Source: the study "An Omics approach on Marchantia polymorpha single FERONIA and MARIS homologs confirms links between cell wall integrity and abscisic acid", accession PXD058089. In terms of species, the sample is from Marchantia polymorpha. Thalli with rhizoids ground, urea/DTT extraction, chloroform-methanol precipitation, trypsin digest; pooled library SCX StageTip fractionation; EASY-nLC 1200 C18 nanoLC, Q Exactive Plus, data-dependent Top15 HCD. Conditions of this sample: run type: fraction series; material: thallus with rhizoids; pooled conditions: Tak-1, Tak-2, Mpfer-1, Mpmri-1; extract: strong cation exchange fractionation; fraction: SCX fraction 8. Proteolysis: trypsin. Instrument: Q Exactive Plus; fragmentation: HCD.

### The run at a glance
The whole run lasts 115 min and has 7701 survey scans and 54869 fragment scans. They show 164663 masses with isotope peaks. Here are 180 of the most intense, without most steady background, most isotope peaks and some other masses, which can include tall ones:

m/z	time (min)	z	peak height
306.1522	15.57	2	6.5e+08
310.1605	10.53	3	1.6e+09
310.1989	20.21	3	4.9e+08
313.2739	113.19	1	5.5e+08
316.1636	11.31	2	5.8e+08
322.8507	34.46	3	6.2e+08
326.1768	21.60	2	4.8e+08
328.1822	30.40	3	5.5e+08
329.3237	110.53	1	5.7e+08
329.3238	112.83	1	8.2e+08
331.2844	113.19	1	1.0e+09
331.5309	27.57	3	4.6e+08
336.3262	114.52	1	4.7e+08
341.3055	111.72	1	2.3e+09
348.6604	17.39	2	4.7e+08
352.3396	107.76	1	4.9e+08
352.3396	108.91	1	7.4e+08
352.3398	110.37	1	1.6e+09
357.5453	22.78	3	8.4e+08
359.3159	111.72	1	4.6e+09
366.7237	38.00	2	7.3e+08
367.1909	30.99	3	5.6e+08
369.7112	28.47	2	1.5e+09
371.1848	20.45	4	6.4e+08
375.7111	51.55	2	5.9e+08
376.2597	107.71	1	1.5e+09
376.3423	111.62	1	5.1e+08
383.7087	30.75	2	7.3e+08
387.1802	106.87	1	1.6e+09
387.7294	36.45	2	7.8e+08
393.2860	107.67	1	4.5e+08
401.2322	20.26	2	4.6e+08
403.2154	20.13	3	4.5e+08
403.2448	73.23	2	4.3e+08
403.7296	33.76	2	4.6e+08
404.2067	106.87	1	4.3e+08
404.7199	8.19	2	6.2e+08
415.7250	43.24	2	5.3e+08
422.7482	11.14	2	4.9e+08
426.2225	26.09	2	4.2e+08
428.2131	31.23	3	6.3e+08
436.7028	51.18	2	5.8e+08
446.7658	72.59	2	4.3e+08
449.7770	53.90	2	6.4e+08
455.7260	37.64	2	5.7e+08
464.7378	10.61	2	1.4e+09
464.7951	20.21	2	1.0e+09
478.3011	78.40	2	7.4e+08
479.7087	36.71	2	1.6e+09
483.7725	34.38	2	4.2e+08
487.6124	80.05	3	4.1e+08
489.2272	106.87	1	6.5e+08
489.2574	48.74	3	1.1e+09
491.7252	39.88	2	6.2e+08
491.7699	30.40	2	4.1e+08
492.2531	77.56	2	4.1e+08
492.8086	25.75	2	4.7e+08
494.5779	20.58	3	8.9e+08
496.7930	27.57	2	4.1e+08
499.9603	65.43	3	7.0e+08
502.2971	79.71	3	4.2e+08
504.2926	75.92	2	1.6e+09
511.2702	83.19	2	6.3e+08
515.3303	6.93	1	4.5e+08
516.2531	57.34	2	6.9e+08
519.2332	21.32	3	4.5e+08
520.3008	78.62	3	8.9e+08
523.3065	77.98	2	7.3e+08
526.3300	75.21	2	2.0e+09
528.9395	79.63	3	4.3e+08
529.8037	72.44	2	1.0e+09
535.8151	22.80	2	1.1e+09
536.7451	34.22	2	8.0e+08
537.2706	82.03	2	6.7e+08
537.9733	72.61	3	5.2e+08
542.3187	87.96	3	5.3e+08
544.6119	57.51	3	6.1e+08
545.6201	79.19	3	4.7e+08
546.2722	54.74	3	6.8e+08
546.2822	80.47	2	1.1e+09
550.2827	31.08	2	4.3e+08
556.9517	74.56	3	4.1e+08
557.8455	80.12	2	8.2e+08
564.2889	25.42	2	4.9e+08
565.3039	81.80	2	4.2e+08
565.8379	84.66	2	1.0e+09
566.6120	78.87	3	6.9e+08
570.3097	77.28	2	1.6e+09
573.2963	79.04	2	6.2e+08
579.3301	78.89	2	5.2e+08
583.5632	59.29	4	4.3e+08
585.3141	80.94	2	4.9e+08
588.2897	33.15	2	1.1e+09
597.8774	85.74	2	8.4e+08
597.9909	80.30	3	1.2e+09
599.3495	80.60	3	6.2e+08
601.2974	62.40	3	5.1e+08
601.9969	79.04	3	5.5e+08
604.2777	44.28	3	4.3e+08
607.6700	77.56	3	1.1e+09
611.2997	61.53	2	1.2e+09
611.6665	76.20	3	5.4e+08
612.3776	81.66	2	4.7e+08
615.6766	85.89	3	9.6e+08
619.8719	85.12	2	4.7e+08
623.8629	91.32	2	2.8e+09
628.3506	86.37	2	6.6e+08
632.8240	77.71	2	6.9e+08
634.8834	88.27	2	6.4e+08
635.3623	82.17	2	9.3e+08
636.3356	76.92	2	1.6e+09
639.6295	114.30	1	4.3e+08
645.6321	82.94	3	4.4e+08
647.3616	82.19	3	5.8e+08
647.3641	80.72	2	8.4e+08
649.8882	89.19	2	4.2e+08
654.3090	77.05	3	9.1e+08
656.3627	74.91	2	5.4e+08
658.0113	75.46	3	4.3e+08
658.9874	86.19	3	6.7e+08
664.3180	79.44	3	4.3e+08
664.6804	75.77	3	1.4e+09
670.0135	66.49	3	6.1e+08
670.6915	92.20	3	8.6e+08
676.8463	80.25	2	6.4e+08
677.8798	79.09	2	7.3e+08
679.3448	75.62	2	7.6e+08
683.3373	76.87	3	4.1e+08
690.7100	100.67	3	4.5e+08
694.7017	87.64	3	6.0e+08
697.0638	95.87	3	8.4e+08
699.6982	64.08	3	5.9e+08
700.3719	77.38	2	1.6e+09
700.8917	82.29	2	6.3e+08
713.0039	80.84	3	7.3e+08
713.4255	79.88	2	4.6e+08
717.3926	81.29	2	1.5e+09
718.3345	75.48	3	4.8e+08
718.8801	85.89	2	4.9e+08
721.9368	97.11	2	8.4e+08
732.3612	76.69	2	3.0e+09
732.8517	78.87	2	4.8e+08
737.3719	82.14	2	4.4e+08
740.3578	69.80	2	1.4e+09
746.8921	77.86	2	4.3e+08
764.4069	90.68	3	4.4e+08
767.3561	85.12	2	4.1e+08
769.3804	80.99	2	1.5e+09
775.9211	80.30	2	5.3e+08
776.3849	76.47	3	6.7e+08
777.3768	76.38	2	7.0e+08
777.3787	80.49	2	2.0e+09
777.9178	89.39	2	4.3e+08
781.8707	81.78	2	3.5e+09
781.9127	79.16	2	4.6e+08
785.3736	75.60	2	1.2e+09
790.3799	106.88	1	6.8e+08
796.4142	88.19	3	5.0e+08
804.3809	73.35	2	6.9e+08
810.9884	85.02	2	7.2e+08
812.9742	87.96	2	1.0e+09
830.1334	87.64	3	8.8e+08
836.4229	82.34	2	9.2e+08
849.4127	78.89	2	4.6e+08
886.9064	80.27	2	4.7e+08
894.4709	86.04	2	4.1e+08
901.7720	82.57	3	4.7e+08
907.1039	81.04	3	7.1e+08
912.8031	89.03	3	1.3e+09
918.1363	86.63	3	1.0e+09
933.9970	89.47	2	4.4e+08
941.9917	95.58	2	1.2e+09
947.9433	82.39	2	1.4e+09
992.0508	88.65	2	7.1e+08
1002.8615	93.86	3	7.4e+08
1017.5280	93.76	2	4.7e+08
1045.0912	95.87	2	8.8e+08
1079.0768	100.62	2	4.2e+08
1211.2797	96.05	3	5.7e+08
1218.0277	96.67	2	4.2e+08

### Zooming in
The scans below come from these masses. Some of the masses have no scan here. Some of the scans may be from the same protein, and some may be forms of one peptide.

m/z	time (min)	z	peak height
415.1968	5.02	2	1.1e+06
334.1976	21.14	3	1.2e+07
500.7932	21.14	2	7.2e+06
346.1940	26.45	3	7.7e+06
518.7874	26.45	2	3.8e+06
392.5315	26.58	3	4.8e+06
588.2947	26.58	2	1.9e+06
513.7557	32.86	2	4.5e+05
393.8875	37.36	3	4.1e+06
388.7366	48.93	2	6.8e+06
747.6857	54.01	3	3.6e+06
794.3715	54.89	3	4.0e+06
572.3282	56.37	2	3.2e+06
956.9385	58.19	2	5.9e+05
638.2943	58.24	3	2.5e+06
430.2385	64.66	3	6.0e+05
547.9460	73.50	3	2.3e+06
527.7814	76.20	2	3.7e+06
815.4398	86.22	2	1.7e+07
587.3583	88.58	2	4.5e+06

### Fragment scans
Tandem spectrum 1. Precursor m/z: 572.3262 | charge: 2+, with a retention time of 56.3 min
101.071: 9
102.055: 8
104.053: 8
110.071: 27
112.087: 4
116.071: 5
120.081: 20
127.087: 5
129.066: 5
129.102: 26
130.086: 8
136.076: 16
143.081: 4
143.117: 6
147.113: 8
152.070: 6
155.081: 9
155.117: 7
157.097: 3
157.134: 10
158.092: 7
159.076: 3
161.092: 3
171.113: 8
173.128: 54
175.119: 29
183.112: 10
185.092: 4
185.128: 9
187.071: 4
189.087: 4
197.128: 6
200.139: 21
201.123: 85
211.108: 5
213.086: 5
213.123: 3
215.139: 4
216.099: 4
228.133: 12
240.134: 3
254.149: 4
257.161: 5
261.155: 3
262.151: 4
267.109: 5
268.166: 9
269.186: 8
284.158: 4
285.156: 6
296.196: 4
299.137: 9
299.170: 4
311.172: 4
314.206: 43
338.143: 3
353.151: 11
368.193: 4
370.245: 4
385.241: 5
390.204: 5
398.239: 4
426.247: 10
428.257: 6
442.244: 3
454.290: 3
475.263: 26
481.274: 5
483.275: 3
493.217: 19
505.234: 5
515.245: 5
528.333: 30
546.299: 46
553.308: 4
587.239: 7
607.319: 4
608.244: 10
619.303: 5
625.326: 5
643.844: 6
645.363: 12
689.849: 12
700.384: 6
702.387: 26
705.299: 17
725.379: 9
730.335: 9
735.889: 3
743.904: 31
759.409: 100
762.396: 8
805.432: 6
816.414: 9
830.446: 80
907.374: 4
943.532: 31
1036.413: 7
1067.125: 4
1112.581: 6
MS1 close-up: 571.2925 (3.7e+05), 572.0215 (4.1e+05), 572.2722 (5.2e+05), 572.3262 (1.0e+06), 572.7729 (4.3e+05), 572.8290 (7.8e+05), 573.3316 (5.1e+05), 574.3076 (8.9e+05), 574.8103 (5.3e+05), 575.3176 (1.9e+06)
Interpreted peaks: y1 +R = 175.119 | y2 +S = 262.151 | y5 +GGV = 475.263 | y6 +A = 546.299 | y7 +V = 645.363 | y8 +G = 702.387 | y9 +G = 759.409 | y10 +A = 830.446 | y11 +L = 943.532 | b2 +SL = 201.123 | b3 +L = 314.206 | b4 +A = 385.241 | y1-17 = 158.092 | b2-18 = 183.112 | b3-18 = 296.196 | b6-18 = 481.274 | a2 = 173.128 | internal AG-28 = 101.071 | internal AG = 129.066 | internal GV-28 = 129.102 | internal VA-28 = 143.117 | internal GV = 157.097 | internal LA-28 = 157.134 | internal VA = 171.113 | internal LA = 185.128 | internal GVA = 228.133 | internal AGGV = 285.156 | internal LAGG = 299.170 | imm R-17 = 112.087
Possible sequences:
  SLLAGGVAGGVSR: 0.99
From: Mitochondrial adenine nucleotide transporter ADNT1 (AXG93_4009s1150, A0A176W406)

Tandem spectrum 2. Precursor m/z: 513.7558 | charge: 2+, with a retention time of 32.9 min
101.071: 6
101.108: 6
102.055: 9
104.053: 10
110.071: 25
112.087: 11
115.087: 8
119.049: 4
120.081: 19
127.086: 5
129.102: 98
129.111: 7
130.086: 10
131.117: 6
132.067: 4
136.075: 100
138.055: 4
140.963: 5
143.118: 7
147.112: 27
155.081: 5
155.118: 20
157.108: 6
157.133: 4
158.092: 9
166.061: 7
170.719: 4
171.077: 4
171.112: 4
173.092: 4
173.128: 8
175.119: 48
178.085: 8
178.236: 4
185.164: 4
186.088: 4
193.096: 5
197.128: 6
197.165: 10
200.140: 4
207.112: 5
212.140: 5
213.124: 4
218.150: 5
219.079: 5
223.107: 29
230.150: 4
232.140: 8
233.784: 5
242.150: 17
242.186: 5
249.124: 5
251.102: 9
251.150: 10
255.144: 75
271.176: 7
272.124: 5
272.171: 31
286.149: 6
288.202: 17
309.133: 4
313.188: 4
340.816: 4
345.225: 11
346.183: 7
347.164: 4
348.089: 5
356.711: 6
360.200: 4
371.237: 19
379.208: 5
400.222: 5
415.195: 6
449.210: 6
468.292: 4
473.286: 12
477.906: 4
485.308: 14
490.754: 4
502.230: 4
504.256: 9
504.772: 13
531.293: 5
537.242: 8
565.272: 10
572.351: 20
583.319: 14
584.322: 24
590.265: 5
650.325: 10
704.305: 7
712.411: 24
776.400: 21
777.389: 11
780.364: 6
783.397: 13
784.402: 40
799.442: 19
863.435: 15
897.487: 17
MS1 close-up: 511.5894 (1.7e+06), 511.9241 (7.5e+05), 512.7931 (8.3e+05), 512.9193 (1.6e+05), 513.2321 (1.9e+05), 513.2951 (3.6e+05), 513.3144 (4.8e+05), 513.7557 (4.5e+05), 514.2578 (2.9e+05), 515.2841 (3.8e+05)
Interpreted peaks: y1 +R = 175.119 | y2 +L = 288.202 | y3 +G = 345.225 | y4 +Q = 473.286 | y5 +V = 572.351 | y6^2+ +M[+15.9949] = 360.200 | y7 +G = 776.400 | y8 +S = 863.435 | b2 +YS = 251.102 | y1-18 = 157.108 | y1-17 = 158.092 | y2-17 = 271.176 | y7-64 = 712.411 | y8-64 = 799.442 | a2 = 223.107 | imm Q = 101.071 | imm M = 104.053 | imm R-17 = 112.087 | imm Y = 136.075
Possible sequences:
  YSGM[+15.9949]VQGLR: 0.99
From: Mitochondrial adenine nucleotide transporter ADNT1 (AXG93_4009s1150, A0A176W406)

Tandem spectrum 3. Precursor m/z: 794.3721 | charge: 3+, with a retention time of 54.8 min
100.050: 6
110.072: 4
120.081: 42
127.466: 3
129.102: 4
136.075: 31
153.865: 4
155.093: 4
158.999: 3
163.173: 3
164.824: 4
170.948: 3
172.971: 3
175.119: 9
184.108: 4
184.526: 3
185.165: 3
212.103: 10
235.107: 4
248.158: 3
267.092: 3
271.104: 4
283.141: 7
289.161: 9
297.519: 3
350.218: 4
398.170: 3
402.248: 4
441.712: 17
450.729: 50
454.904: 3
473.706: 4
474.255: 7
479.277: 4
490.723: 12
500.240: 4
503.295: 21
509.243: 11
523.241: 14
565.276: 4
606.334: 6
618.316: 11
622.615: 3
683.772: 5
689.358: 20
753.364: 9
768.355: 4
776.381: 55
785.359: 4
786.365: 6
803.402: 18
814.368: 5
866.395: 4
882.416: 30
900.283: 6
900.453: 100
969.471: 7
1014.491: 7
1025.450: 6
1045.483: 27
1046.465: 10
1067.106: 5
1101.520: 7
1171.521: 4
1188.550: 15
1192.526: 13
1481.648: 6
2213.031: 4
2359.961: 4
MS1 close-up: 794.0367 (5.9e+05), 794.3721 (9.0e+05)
Interpreted peaks: y1 +R = 175.119 | y2 +N = 289.161 | y3 +I = 402.248 | y4 +T = 503.295 | y5 +D = 618.316 | y6 +A = 689.358 | y7 +N = 803.402 | y8 +P = 900.453 | y8^2+ = 450.729 | y9 +N = 1014.491 | y10 +S = 1101.520 | y11 +S = 1188.550 | y14^2+ +EYF = 814.368 | b3 +VLH = 350.218 | b5 +QQ = 606.334 | b6 +M[+15.9949] = 753.364 | b7 +E = 882.416 | b7^2+ = 441.712 | b8 +Y = 1045.483 | b8^2+ = 523.241 | b9 +F = 1192.526 | b18^2+ = 1046.465 | y7-17 = 786.365 | y11-17 = 1171.521 | y13-17 = 1481.648 | a2 = 185.165 | internal NP-28 = 184.108 | internal NP = 212.103 | internal FS = 235.107 | internal PNA = 283.141 | internal YFS = 398.170 | imm H = 110.072 | imm F = 120.081 | imm Y = 136.075
Possible sequences:
  VLHQQM[+15.9949]EYFSSNPNADTINR isolated at M+1: 0.99
From: Uncharacterized protein (AXG93_815s1090, A0A176W049)

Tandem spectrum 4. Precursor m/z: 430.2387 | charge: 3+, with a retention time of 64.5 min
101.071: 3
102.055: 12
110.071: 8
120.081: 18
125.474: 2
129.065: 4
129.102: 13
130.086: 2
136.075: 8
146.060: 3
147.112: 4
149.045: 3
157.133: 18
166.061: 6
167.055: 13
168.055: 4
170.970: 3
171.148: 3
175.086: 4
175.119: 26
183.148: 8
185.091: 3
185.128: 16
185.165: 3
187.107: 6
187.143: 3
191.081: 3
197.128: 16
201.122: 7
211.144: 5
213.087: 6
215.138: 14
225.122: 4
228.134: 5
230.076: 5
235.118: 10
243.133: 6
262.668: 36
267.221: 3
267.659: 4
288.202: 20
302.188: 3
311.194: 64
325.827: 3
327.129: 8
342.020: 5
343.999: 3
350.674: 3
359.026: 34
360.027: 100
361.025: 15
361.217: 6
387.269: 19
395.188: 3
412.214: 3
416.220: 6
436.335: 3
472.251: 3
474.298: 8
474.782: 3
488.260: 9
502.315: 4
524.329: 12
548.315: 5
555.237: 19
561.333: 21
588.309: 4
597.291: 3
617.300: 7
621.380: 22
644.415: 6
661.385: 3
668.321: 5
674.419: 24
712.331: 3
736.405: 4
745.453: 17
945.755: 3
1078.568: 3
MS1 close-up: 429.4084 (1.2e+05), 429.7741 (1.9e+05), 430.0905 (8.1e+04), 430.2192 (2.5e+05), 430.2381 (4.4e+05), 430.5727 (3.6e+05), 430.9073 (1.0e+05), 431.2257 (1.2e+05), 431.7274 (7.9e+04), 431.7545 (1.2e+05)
Interpreted peaks: y1 +R = 175.119 | y2 +L = 288.202 | y3 +V = 387.269 | y4 +H = 524.329 | y4^2+ = 262.668 | y5 +P = 621.380 | y5^2+ = 311.194 | y6 +D = 736.405 | y9 +DNL = 1078.568 | y10^2+ +P = 588.309 | b2 +LP = 211.144 | b6 = 668.321 | a2 = 183.148 | internal PDN = 327.129 | internal PDNLD = 555.237 | imm H = 110.071
Possible sequences:
  LPDNLDPHVLR: 0.99
From: Uncharacterized protein (AXG93_3556s1030, A0A176WJB8)

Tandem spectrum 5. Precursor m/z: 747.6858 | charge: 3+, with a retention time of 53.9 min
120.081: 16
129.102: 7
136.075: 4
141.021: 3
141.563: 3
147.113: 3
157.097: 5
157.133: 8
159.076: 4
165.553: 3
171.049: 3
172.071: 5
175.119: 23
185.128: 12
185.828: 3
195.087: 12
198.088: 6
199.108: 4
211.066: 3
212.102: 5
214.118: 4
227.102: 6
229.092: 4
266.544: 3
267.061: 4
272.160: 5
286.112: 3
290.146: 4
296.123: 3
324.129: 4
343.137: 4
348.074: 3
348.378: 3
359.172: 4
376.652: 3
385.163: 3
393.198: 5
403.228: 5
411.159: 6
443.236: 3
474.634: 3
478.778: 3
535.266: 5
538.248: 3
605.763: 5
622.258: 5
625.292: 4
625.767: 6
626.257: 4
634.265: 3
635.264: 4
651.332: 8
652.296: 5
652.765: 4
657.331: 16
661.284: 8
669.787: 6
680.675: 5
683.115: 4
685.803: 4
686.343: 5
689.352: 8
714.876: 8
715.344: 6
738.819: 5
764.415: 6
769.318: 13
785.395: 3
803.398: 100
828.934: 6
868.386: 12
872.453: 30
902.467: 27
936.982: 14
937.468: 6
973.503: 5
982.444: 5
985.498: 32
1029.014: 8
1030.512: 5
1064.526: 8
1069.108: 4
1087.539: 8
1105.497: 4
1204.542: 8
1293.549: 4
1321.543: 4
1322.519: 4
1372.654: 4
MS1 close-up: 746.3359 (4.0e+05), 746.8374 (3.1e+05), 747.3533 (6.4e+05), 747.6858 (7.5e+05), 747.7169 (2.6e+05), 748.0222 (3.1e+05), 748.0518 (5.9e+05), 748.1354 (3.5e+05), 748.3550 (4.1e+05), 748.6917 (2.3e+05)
Interpreted peaks: y1 +R = 175.119 | y2 +D = 290.146 | y3 +L = 403.228 | y7 = 689.352 | y9 +GG = 803.398 | y10 +V = 902.467 | y11 +A = 973.503 | y12 +G = 1030.512 | y13 +G = 1087.539 | y16 +NGN = 1372.654 | b2 +GH = 195.087 | b3 +E = 324.129 | b4 +S = 411.159 | b6 +PN = 622.258 | b7 +F = 769.318 | b7^2+ = 385.163 | b8 +V = 868.386 | b9 +N = 982.444 | b12^2+ +GNG = 605.763 | b13^2+ +G = 634.265 | b14^2+ +A = 669.787 | y9-18 = 785.395 | y9-18^2+ = 393.198 | y13-18^2+ = 535.266 | b7-17^2+ = 376.652 | b13-17^2+ = 625.767 | b14-17 = 1321.543 | b14-17^2+ = 661.284 | internal VG-28 = 129.102 | internal VG = 157.097 | internal AL-28 = 157.133 | internal GT = 159.076 | internal NG = 172.071 | internal AL = 185.128 | internal PN = 212.102 | internal VN = 214.118 | internal GNG = 229.092 | internal NGN = 286.112 | internal NGNG = 343.137 | internal PNF = 359.172 | imm F = 120.081
Possible sequences:
  GHESPNFVNGNGGAVGGGGTALDR isolated at M+1: 0.99
From: Uncharacterized protein (AXG93_3556s1030, A0A176WJB8)

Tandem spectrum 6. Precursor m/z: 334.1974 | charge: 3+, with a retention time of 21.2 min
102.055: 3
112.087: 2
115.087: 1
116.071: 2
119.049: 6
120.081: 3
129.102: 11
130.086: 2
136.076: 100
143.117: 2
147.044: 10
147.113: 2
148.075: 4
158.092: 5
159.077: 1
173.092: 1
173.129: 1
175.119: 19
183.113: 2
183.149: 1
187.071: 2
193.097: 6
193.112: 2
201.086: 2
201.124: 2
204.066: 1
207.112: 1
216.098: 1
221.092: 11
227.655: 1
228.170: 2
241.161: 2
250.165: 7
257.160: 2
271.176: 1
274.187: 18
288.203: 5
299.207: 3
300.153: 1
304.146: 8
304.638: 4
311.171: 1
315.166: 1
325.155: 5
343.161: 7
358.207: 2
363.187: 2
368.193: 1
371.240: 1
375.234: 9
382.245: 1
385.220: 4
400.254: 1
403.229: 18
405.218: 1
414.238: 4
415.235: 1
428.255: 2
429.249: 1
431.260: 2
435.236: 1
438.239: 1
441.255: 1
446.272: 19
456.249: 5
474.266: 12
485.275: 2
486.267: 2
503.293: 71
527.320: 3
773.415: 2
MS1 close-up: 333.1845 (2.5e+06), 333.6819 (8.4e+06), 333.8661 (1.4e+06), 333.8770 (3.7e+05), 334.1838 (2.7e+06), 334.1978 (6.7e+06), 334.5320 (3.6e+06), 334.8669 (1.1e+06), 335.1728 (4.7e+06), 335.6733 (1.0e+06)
Interpreted peaks: y1 +R = 175.119 | y2 +V = 274.187 | y3 +E = 403.229 | y4 +A = 474.266 | y7 +GEI = 773.415 | b2 +VK = 228.170 | b4 +GE = 414.238 | b5 +I = 527.320 | y1-17 = 158.092 | y2-17 = 257.160 | y3-18 = 385.220 | y3-18^2+ = 193.112 | internal GEI = 300.153 | internal KGE = 315.166 | imm E = 102.055 | imm R-17 = 112.087
Possible sequences:
  VKGEIAEVR: 0.99
From: Uncharacterized protein (AXG93_815s1090, A0A176W049)

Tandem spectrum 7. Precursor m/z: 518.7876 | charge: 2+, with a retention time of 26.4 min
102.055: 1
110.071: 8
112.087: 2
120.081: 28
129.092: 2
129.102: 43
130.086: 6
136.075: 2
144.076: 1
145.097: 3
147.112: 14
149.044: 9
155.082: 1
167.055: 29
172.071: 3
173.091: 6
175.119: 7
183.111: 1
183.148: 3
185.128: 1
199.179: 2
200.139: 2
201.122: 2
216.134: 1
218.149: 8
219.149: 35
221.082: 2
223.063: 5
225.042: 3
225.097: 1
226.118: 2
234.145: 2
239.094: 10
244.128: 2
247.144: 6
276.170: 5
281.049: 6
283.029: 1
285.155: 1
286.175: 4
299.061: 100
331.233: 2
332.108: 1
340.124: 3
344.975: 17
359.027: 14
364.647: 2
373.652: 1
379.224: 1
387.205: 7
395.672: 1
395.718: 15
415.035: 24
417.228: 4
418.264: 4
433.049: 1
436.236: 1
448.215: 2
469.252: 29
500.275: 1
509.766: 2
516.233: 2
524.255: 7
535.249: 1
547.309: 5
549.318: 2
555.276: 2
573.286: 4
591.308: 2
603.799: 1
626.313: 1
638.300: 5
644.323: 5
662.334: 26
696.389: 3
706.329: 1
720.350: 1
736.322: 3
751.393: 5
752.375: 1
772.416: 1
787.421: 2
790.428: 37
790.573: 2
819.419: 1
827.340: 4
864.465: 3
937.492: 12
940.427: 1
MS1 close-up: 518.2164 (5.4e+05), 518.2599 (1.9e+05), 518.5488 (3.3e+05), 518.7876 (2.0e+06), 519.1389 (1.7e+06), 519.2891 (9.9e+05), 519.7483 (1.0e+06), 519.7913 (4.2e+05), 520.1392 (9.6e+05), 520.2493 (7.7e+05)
Interpreted peaks: y1 +K = 147.112 | y2 +A = 218.149 | y3 +L = 331.233 | y4 +S = 418.264 | y5 +E = 547.309 | y6 +D = 662.334 | y7 +K = 790.428 | y7^2+ = 395.718 | y8 +F = 937.492 | y8^2+ = 469.252 | b2 +VF = 247.144 | b7 = 819.419 | y1-18 = 129.102 | y1-17 = 130.086 | y2-18 = 200.139 | y2-17 = 201.122 | y6-18 = 644.323 | y7-18 = 772.416 | y7-17^2+ = 387.205 | a2 = 219.149 | internal DES = 332.108 | imm E = 102.055 | imm F = 120.081
Possible sequences:
  VFKDESLAK: 0.99
From: Uncharacterized protein (AXG93_3556s1030, A0A176WJB8)

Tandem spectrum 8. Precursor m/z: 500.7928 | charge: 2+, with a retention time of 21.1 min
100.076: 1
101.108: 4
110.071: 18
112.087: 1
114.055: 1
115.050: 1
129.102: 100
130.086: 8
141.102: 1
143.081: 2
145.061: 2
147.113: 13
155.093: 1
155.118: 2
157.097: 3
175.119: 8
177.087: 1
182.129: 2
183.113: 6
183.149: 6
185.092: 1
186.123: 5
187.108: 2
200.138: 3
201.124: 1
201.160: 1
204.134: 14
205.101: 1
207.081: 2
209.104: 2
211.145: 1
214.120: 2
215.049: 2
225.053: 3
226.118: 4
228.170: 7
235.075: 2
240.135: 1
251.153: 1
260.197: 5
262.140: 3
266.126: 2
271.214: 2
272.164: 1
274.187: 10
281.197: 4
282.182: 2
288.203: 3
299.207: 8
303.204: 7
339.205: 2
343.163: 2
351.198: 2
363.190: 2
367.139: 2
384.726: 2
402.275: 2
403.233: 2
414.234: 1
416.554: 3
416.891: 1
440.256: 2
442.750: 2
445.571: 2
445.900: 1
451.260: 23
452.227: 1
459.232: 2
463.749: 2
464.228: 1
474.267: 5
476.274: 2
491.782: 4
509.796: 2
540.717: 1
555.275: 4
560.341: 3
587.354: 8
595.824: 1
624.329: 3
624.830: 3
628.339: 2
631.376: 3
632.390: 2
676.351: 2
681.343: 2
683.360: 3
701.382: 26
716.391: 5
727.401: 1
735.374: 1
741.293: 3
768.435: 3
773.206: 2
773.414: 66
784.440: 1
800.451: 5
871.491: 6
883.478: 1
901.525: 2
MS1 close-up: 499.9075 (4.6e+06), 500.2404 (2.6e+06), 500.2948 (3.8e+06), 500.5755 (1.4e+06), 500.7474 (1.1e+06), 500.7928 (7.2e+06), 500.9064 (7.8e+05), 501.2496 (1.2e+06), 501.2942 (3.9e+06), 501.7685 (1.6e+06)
The same neutral mass as scan 6, in a different charge state and at about the same time. Shared peaks include scan 6's b2, b4, y1, y2, y3, y4 and y7.
Interpreted peaks: y1 +R = 175.119 | y2 +V = 274.187 | y3 +E = 403.233 | y4 +A = 474.267 | y5 +I = 587.354 | y6 +E = 716.391 | y7 +G = 773.414 | y8 +K = 901.525 | y8^2+ = 451.260 | b2 +VK = 228.170 | b4 +GE = 414.234 | b7 +IAE = 727.401 | y8-17^2+ = 442.750 | b2-17 = 211.145 | precursor-18^2+ = 491.782 | imm K = 101.108 | imm R-17 = 112.087
Possible sequences:
  VKGEIAEVR: 0.99
From: Uncharacterized protein (AXG93_815s1090, A0A176W049)

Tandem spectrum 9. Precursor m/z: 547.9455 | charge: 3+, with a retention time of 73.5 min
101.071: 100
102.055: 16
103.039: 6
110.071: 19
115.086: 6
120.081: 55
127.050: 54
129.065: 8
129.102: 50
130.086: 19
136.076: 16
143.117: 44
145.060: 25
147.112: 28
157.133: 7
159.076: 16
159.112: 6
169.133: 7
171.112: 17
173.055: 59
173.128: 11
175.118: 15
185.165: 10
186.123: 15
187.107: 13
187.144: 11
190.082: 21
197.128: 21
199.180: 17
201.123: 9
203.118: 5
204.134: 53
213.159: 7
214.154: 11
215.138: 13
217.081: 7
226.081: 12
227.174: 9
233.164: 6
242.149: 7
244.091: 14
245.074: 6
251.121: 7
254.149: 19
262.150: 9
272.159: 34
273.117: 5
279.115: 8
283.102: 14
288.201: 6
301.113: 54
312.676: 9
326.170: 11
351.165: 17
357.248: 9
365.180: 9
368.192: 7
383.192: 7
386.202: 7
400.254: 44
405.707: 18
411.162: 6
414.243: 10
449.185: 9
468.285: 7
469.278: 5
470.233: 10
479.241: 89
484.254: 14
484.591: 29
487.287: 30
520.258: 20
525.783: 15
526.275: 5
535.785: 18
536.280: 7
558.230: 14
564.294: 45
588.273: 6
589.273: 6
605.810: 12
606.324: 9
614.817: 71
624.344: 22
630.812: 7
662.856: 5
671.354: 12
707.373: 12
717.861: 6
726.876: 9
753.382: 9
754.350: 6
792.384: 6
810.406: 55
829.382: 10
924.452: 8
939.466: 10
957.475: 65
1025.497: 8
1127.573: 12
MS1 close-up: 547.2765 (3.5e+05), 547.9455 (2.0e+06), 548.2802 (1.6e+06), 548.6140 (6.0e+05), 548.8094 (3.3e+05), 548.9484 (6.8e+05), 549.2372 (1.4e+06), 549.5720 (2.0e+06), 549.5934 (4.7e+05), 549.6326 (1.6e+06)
Interpreted peaks: y1 +K = 147.112 | y2 +G = 204.134 | y4 +PV = 400.254 | y5 +S = 487.287 | y6 +H = 624.344 | y6^2+ = 312.676 | y7 +E = 753.382 | y8 +G = 810.406 | y8^2+ = 405.707 | y9 +F = 957.475 | y9^2+ = 479.241 | y10^2+ +I = 535.785 | y11 +G = 1127.573 | y11^2+ = 564.294 | y12^2+ +T = 614.817 | y13^2+ +L = 671.354 | b2 +GD = 173.055 | b3 +Q = 301.113 | y1-18 = 129.102 | y1-17 = 130.086 | y2-18 = 186.123 | y2-17 = 187.107 | y5-18 = 469.278 | y7-18^2+ = 368.192 | y9-18 = 939.466 | y9-18^2+ = 470.233 | y12-18^2+ = 605.810 | y14-17^2+ = 726.876 | b3-18 = 283.102 | a2 = 145.060 | a3 = 273.117 | internal GI-28 = 143.117 | internal TG = 159.076 | internal PV-28 = 169.133 | internal GI = 171.112 | internal LT-28 = 187.144 | internal PV = 197.128 | internal QL-28 = 214.154 | internal LT = 215.138 | internal QL = 242.149 | internal DQ = 244.091 | internal PVG = 254.149 | internal LTG = 272.159 | internal GEHS = 411.162 | imm Q = 101.071 | imm E = 102.055 | imm H = 110.071 | imm F = 120.081
Possible sequences:
  GDQLTGIFGEHSPVGK: 0.99
From: Uncharacterized protein (AXG93_3556s1030, A0A176WJB8)

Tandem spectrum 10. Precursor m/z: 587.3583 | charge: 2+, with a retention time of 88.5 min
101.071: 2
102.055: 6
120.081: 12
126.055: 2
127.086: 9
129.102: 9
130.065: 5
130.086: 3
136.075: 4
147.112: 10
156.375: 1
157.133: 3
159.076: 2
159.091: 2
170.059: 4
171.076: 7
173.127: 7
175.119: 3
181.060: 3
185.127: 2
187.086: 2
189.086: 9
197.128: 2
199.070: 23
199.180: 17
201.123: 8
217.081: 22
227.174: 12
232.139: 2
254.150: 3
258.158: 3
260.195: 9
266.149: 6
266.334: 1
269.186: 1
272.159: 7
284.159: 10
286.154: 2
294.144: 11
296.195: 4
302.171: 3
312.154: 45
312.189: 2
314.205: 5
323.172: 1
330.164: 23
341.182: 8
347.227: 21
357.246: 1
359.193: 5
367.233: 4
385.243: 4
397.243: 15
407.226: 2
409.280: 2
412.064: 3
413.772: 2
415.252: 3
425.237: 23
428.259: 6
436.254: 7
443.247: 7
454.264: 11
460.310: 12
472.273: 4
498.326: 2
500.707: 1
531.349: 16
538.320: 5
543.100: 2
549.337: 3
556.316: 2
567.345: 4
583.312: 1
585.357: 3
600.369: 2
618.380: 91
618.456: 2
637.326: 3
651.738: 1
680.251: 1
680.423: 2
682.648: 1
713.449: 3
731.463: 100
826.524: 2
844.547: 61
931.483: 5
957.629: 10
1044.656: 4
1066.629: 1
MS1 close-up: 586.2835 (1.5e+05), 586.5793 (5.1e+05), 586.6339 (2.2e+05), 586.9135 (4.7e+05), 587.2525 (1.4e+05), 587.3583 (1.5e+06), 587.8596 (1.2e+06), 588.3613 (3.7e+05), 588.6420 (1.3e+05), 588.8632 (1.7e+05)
Interpreted peaks: y1 +K = 147.112 | y2 +L = 260.195 | y3 +S = 347.227 | y4 +L = 460.310 | y5 +A = 531.349 | y6 +S = 618.380 | y7 +L = 731.463 | y8 +L = 844.547 | y9 +I = 957.629 | y10 +S = 1044.656 | b2 +ES = 217.081 | b3 +I = 330.164 | b4 +L = 443.247 | y1-18 = 129.102 | y1-17 = 130.086 | y6-18 = 600.369 | y7-18 = 713.449 | y8-18^2+ = 413.772 | b2-18 = 199.070 | b3-18 = 312.154 | b4-18 = 425.237 | b5-18 = 538.320 | a1 = 102.055 | a2 = 189.086 | a3 = 302.171 | a4 = 415.252 | internal AL-28 = 157.133 | internal SA = 159.076 | internal SI-28 = 173.127 | internal AL = 185.127 | internal IL-28 = 199.180 | internal SI = 201.123 | internal IL = 227.174 | internal LSA-18 = 254.150 | internal LSA = 272.159 | internal SIL-18 = 296.195 | internal SIL = 314.205 | internal SALS = 359.193 | internal LLSA = 385.243
Possible sequences:
  ESILLSALSLK: 0.99
From: Uncharacterized protein (AXG93_3556s1030, A0A176WJB8)

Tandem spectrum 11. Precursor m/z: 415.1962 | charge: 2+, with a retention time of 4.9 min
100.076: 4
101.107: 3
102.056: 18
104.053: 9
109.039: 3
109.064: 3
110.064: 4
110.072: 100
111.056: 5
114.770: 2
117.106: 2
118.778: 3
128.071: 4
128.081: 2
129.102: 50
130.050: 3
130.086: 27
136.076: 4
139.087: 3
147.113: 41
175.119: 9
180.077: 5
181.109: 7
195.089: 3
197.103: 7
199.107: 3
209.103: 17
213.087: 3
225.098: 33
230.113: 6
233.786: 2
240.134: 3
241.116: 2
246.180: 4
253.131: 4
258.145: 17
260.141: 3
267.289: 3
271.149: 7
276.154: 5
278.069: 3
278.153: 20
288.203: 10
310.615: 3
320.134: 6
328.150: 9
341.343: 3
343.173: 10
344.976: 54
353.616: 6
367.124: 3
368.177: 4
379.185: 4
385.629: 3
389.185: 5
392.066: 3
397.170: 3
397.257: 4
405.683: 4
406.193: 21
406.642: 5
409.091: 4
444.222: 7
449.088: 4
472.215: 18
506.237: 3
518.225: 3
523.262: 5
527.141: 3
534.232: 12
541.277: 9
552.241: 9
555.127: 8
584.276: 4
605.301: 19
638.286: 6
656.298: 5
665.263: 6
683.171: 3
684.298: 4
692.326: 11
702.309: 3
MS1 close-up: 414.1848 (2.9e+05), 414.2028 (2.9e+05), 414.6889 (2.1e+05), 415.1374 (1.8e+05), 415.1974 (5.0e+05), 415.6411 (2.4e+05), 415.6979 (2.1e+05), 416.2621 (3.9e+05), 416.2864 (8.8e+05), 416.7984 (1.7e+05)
Interpreted peaks: y1 +K = 147.113 | y2 +M = 278.153 | y5 +PTE = 605.301 | y6 +S = 692.326 | b2 +HS = 225.098 | b5 +PTE = 552.241 | y1-18 = 129.102 | y1-17 = 130.086 | y2-18 = 260.141 | y3-18 = 389.185 | b5-18 = 534.232 | a2 = 197.103 | precursor-18^2+ = 406.193 | internal PT = 199.107 | internal PTE = 328.150 | imm K = 101.107 | imm E = 102.056 | imm M = 104.053 | imm H = 110.072
Possible sequences:
  HSPTEMK: 0.55
From: Uncharacterized protein (AXG93_3556s1030, A0A176WJB8), if the peptide is right

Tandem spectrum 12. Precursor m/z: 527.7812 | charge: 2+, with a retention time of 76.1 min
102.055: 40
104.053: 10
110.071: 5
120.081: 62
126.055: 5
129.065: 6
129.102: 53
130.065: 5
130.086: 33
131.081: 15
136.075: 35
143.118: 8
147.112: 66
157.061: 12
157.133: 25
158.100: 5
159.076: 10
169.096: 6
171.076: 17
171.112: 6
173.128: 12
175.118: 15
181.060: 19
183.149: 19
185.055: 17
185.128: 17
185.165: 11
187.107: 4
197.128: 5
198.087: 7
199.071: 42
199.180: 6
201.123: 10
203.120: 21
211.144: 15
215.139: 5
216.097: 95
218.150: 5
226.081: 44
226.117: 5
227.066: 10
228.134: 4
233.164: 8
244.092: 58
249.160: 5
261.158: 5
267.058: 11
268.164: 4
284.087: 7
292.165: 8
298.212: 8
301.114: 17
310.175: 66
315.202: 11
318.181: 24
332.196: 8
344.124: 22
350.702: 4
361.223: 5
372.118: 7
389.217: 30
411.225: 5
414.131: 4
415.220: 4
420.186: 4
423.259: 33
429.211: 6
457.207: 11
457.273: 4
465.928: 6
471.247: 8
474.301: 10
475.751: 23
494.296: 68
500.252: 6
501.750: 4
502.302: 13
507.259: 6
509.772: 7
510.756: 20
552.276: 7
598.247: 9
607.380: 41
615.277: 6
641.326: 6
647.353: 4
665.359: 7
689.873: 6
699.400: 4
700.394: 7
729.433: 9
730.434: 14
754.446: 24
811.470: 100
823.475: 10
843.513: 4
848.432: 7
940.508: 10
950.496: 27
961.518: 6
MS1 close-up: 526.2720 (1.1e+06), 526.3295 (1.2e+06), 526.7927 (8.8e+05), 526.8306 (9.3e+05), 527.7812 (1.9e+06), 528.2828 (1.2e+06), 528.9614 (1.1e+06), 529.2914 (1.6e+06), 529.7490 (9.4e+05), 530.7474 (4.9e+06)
Interpreted peaks: y1 +K = 147.112 | y2 +Y = 310.175 | y3 +L = 423.259 | y4 +A = 494.296 | y5 +L = 607.380 | y6 +F = 754.446 | y7 +G = 811.470 | y8 +E = 940.508 | b2 +NE = 244.092 | b3 +G = 301.114 | y1-18 = 129.102 | y1-17 = 130.086 | y2-18 = 292.165 | b2-18 = 226.081 | b2-17 = 227.066 | b3-17 = 284.087 | b6-17 = 615.277 | a2 = 216.097 | internal LA-28 = 157.133 | internal LA = 185.128 | internal FL-28 = 233.164 | internal FL = 261.158 | internal LAL = 298.212 | internal GFL = 318.181 | internal FLA = 332.196 | internal GFLA = 389.217 | imm E = 102.055 | imm F = 120.081 | imm Y = 136.075
Possible sequences:
  NEGFLALYK: 0.99
From: Mitochondrial adenine nucleotide transporter ADNT1 (AXG93_4009s1150, A0A176W406)

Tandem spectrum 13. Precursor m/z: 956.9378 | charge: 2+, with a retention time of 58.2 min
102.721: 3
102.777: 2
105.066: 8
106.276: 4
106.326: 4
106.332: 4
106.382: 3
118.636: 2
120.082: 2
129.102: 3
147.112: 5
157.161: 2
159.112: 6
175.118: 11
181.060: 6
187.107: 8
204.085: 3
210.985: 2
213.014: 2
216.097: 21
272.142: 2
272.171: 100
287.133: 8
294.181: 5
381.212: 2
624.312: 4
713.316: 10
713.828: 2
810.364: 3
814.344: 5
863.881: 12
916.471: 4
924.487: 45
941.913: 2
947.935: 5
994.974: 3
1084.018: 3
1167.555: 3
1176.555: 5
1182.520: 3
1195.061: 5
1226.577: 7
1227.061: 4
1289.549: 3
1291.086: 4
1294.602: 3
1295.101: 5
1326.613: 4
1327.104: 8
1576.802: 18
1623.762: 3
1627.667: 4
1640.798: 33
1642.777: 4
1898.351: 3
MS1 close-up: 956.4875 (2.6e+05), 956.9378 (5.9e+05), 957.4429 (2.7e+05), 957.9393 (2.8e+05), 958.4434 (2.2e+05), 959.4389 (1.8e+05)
Interpreted peaks: y1 +K = 147.112 | y2 +F = 294.181 | y3 +S = 381.212 | y5 +GW = 624.312 | y7 +GE = 810.364 | y12^2+ = 713.316 | y14 +SD = 1627.667 | y14^2+ = 814.344 | y15^2+ +V = 863.881 | b2 +SV = 187.107 | b12 = 1289.549 | y1-18 = 129.102 | a2 = 159.112 | precursor-18^2+ = 947.935 | imm F = 120.082
Possible sequences:
  SVVSDSNEERGEGWSFK: 0.95
From: Uncharacterized protein (AXG93_3556s1030, A0A176WJB8)

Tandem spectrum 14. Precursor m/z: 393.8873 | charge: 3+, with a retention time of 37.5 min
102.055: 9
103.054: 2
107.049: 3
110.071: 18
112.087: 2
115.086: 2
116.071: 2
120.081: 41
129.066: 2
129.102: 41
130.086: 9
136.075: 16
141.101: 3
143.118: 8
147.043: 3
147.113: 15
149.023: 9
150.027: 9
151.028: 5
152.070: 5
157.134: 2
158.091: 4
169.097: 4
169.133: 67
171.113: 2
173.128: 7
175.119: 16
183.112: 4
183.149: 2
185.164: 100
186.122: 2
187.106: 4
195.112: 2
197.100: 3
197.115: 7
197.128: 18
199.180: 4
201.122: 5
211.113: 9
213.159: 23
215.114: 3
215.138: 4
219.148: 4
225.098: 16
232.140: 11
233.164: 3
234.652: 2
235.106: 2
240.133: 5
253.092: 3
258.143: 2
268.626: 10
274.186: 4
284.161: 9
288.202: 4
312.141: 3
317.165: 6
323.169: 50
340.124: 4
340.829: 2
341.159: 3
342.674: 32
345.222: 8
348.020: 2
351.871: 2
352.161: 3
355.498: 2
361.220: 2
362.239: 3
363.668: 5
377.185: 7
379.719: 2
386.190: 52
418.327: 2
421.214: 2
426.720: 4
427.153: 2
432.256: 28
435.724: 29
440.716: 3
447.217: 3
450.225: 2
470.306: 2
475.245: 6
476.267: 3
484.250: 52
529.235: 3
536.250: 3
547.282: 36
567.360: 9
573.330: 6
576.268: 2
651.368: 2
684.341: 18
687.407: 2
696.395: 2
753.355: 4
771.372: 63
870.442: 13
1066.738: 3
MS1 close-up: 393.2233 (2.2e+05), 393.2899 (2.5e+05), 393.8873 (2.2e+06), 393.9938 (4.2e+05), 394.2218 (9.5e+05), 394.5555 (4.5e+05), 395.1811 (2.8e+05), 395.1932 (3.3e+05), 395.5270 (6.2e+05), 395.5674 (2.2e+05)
Interpreted peaks: y1 +R = 175.119 | y2 +G = 232.140 | y3 +L = 345.222 | y4 +S = 432.256 | y5 +D = 547.282 | y6 +H = 684.341 | y6^2+ = 342.674 | y7 +S = 771.372 | y7^2+ = 386.190 | y8 +V = 870.442 | y8^2+ = 435.724 | y9^2+ +P = 484.250 | y9^3+ = 323.169 | b2 +LV = 213.159 | y1-17 = 158.091 | y2-17 = 215.114 | y7-18 = 753.355 | y7-18^2+ = 377.185 | y8-18^2+ = 426.720 | y9-18^2+ = 475.245 | a2 = 185.164 | internal LG-28 = 143.118 | internal VS-18 = 169.097 | internal VP-28 = 169.133 | internal LG = 171.113 | internal SL-28 = 173.128 | internal SL-18 = 183.112 | internal VS = 187.106 | internal VP = 197.128 | internal SL = 201.122 | internal SH = 225.098 | internal SLG-18 = 240.133 | internal HD = 253.092 | internal SLG = 258.143 | internal PVS = 284.161 | internal SHD = 340.124 | internal SHDS = 427.153 | imm H = 110.071 | imm R-17 = 112.087
Possible sequences:
  LVPVSHDSLGR: 0.99
From: Uncharacterized protein (AXG93_3556s1030, A0A176WJB8)

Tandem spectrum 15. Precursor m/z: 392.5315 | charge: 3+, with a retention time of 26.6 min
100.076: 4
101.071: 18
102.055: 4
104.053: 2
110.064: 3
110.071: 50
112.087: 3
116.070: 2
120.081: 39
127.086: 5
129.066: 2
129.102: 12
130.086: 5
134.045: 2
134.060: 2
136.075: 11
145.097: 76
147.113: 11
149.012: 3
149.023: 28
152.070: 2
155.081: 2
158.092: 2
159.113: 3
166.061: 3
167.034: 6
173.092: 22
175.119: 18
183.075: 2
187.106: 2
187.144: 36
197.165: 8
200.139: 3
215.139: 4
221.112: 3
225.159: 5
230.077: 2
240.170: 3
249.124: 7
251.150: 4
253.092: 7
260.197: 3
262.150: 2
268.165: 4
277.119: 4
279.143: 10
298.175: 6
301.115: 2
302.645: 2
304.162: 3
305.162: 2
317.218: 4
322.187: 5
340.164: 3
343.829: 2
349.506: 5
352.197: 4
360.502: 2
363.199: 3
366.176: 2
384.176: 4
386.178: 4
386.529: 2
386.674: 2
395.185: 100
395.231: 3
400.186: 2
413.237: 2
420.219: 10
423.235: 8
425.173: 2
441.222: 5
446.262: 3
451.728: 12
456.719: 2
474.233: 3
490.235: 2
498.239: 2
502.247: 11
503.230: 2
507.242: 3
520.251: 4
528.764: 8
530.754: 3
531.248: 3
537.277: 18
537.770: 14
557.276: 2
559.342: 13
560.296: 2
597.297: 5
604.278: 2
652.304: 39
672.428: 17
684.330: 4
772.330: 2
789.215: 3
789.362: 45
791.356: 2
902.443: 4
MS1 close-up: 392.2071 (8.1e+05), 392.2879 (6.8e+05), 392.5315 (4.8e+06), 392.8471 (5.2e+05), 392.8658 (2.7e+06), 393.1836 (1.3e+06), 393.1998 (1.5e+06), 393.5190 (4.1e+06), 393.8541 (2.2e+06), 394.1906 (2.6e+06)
Interpreted peaks: y1 +R = 175.119 | y2 +F = 322.187 | y3 +T = 423.235 | y4 +N = 537.277 | y5 +D = 652.304 | y6 +H = 789.362 | y6^2+ = 395.185 | y7 +I = 902.443 | y7^2+ = 451.728 | y8^2+ +T = 502.247 | y9^2+ +A = 537.770 | b2 +TA = 173.092 | y1-17 = 158.092 | y2-17 = 305.162 | y4-17 = 520.251 | y6-17 = 772.330 | y6-18^2+ = 386.178 | y6-17^2+ = 386.674 | y9-18^2+ = 528.764 | b2-18 = 155.081 | a2 = 145.097 | precursor-18^3+ = 386.529 | internal TI-28 = 187.144 | internal TI = 215.139 | internal DN = 230.077 | internal TF = 249.124 | internal IH = 251.150 | internal HD = 253.092 | internal TIH = 352.197 | internal IHD = 366.176 | imm H = 110.071 | imm R-17 = 112.087 | imm F = 120.081
Possible sequences:
  TATIHDNTFR: 0.99
From: Uncharacterized protein (AXG93_815s1090, A0A176W049)

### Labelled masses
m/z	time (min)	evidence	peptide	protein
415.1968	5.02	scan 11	HSPTEMK (uncertain)	Uncharacterized protein (A0A176WJB8), if the peptide is right
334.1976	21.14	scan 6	VKGEIAEVR	Uncharacterized protein (A0A176W049)
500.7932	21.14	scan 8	VKGEIAEVR	Uncharacterized protein (A0A176W049)
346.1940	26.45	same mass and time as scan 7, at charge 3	VFKDESLAK	Uncharacterized protein (A0A176WJB8)
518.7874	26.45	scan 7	VFKDESLAK	Uncharacterized protein (A0A176WJB8)
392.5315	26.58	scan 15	TATIHDNTFR	Uncharacterized protein (A0A176W049)
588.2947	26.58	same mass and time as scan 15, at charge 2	TATIHDNTFR	Uncharacterized protein (A0A176W049)
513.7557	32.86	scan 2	YSGM[+15.9949]VQGLR	Mitochondrial adenine nucleotide transporter ADNT1 (A0A176W406)
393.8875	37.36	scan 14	LVPVSHDSLGR	Uncharacterized protein (A0A176WJB8)
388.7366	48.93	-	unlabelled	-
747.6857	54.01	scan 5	GHESPNFVNGNGGAVGGGGTALDR isolated at M+1	Uncharacterized protein (A0A176WJB8)
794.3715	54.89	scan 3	VLHQQM[+15.9949]EYFSSNPNADTINR isolated at M+1	Uncharacterized protein (A0A176W049)
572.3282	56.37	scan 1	SLLAGGVAGGVSR	Mitochondrial adenine nucleotide transporter ADNT1 (A0A176W406)
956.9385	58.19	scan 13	SVVSDSNEERGEGWSFK	Uncharacterized protein (A0A176WJB8)
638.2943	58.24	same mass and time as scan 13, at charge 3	SVVSDSNEERGEGWSFK	Uncharacterized protein (A0A176WJB8)
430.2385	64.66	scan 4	LPDNLDPHVLR	Uncharacterized protein (A0A176WJB8)
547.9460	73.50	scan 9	GDQLTGIFGEHSPVGK	Uncharacterized protein (A0A176WJB8)
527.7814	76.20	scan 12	NEGFLALYK	Mitochondrial adenine nucleotide transporter ADNT1 (A0A176W406)
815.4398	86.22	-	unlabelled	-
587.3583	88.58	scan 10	ESILLSALSLK	Uncharacterized protein (A0A176WJB8)

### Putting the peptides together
- Scans 1, 2 and 12: 3 peptides of Mitochondrial adenine nucleotide transporter ADNT1 (AXG93_4009s1150, A0A176W406). These scans cover residues 366-378, 401-409 and 634-642 of its 677 residues.
- Scans 3, 6, 8 and 15: 3 peptides of Uncharacterized protein (AXG93_815s1090, A0A176W049). These scans cover residues 110-138 and 162-171 of its 191 residues.
- Scans 4, 5, 7, 9, 10, 13 and 14: 7 peptides of Uncharacterized protein (AXG93_3556s1030, A0A176WJB8). These scans cover residues 76-86, 507-517, 552-568, 747-757, 765-780, 1162-1170 and 1531-1554 of its 1589 residues. Scan 11 may belong here too.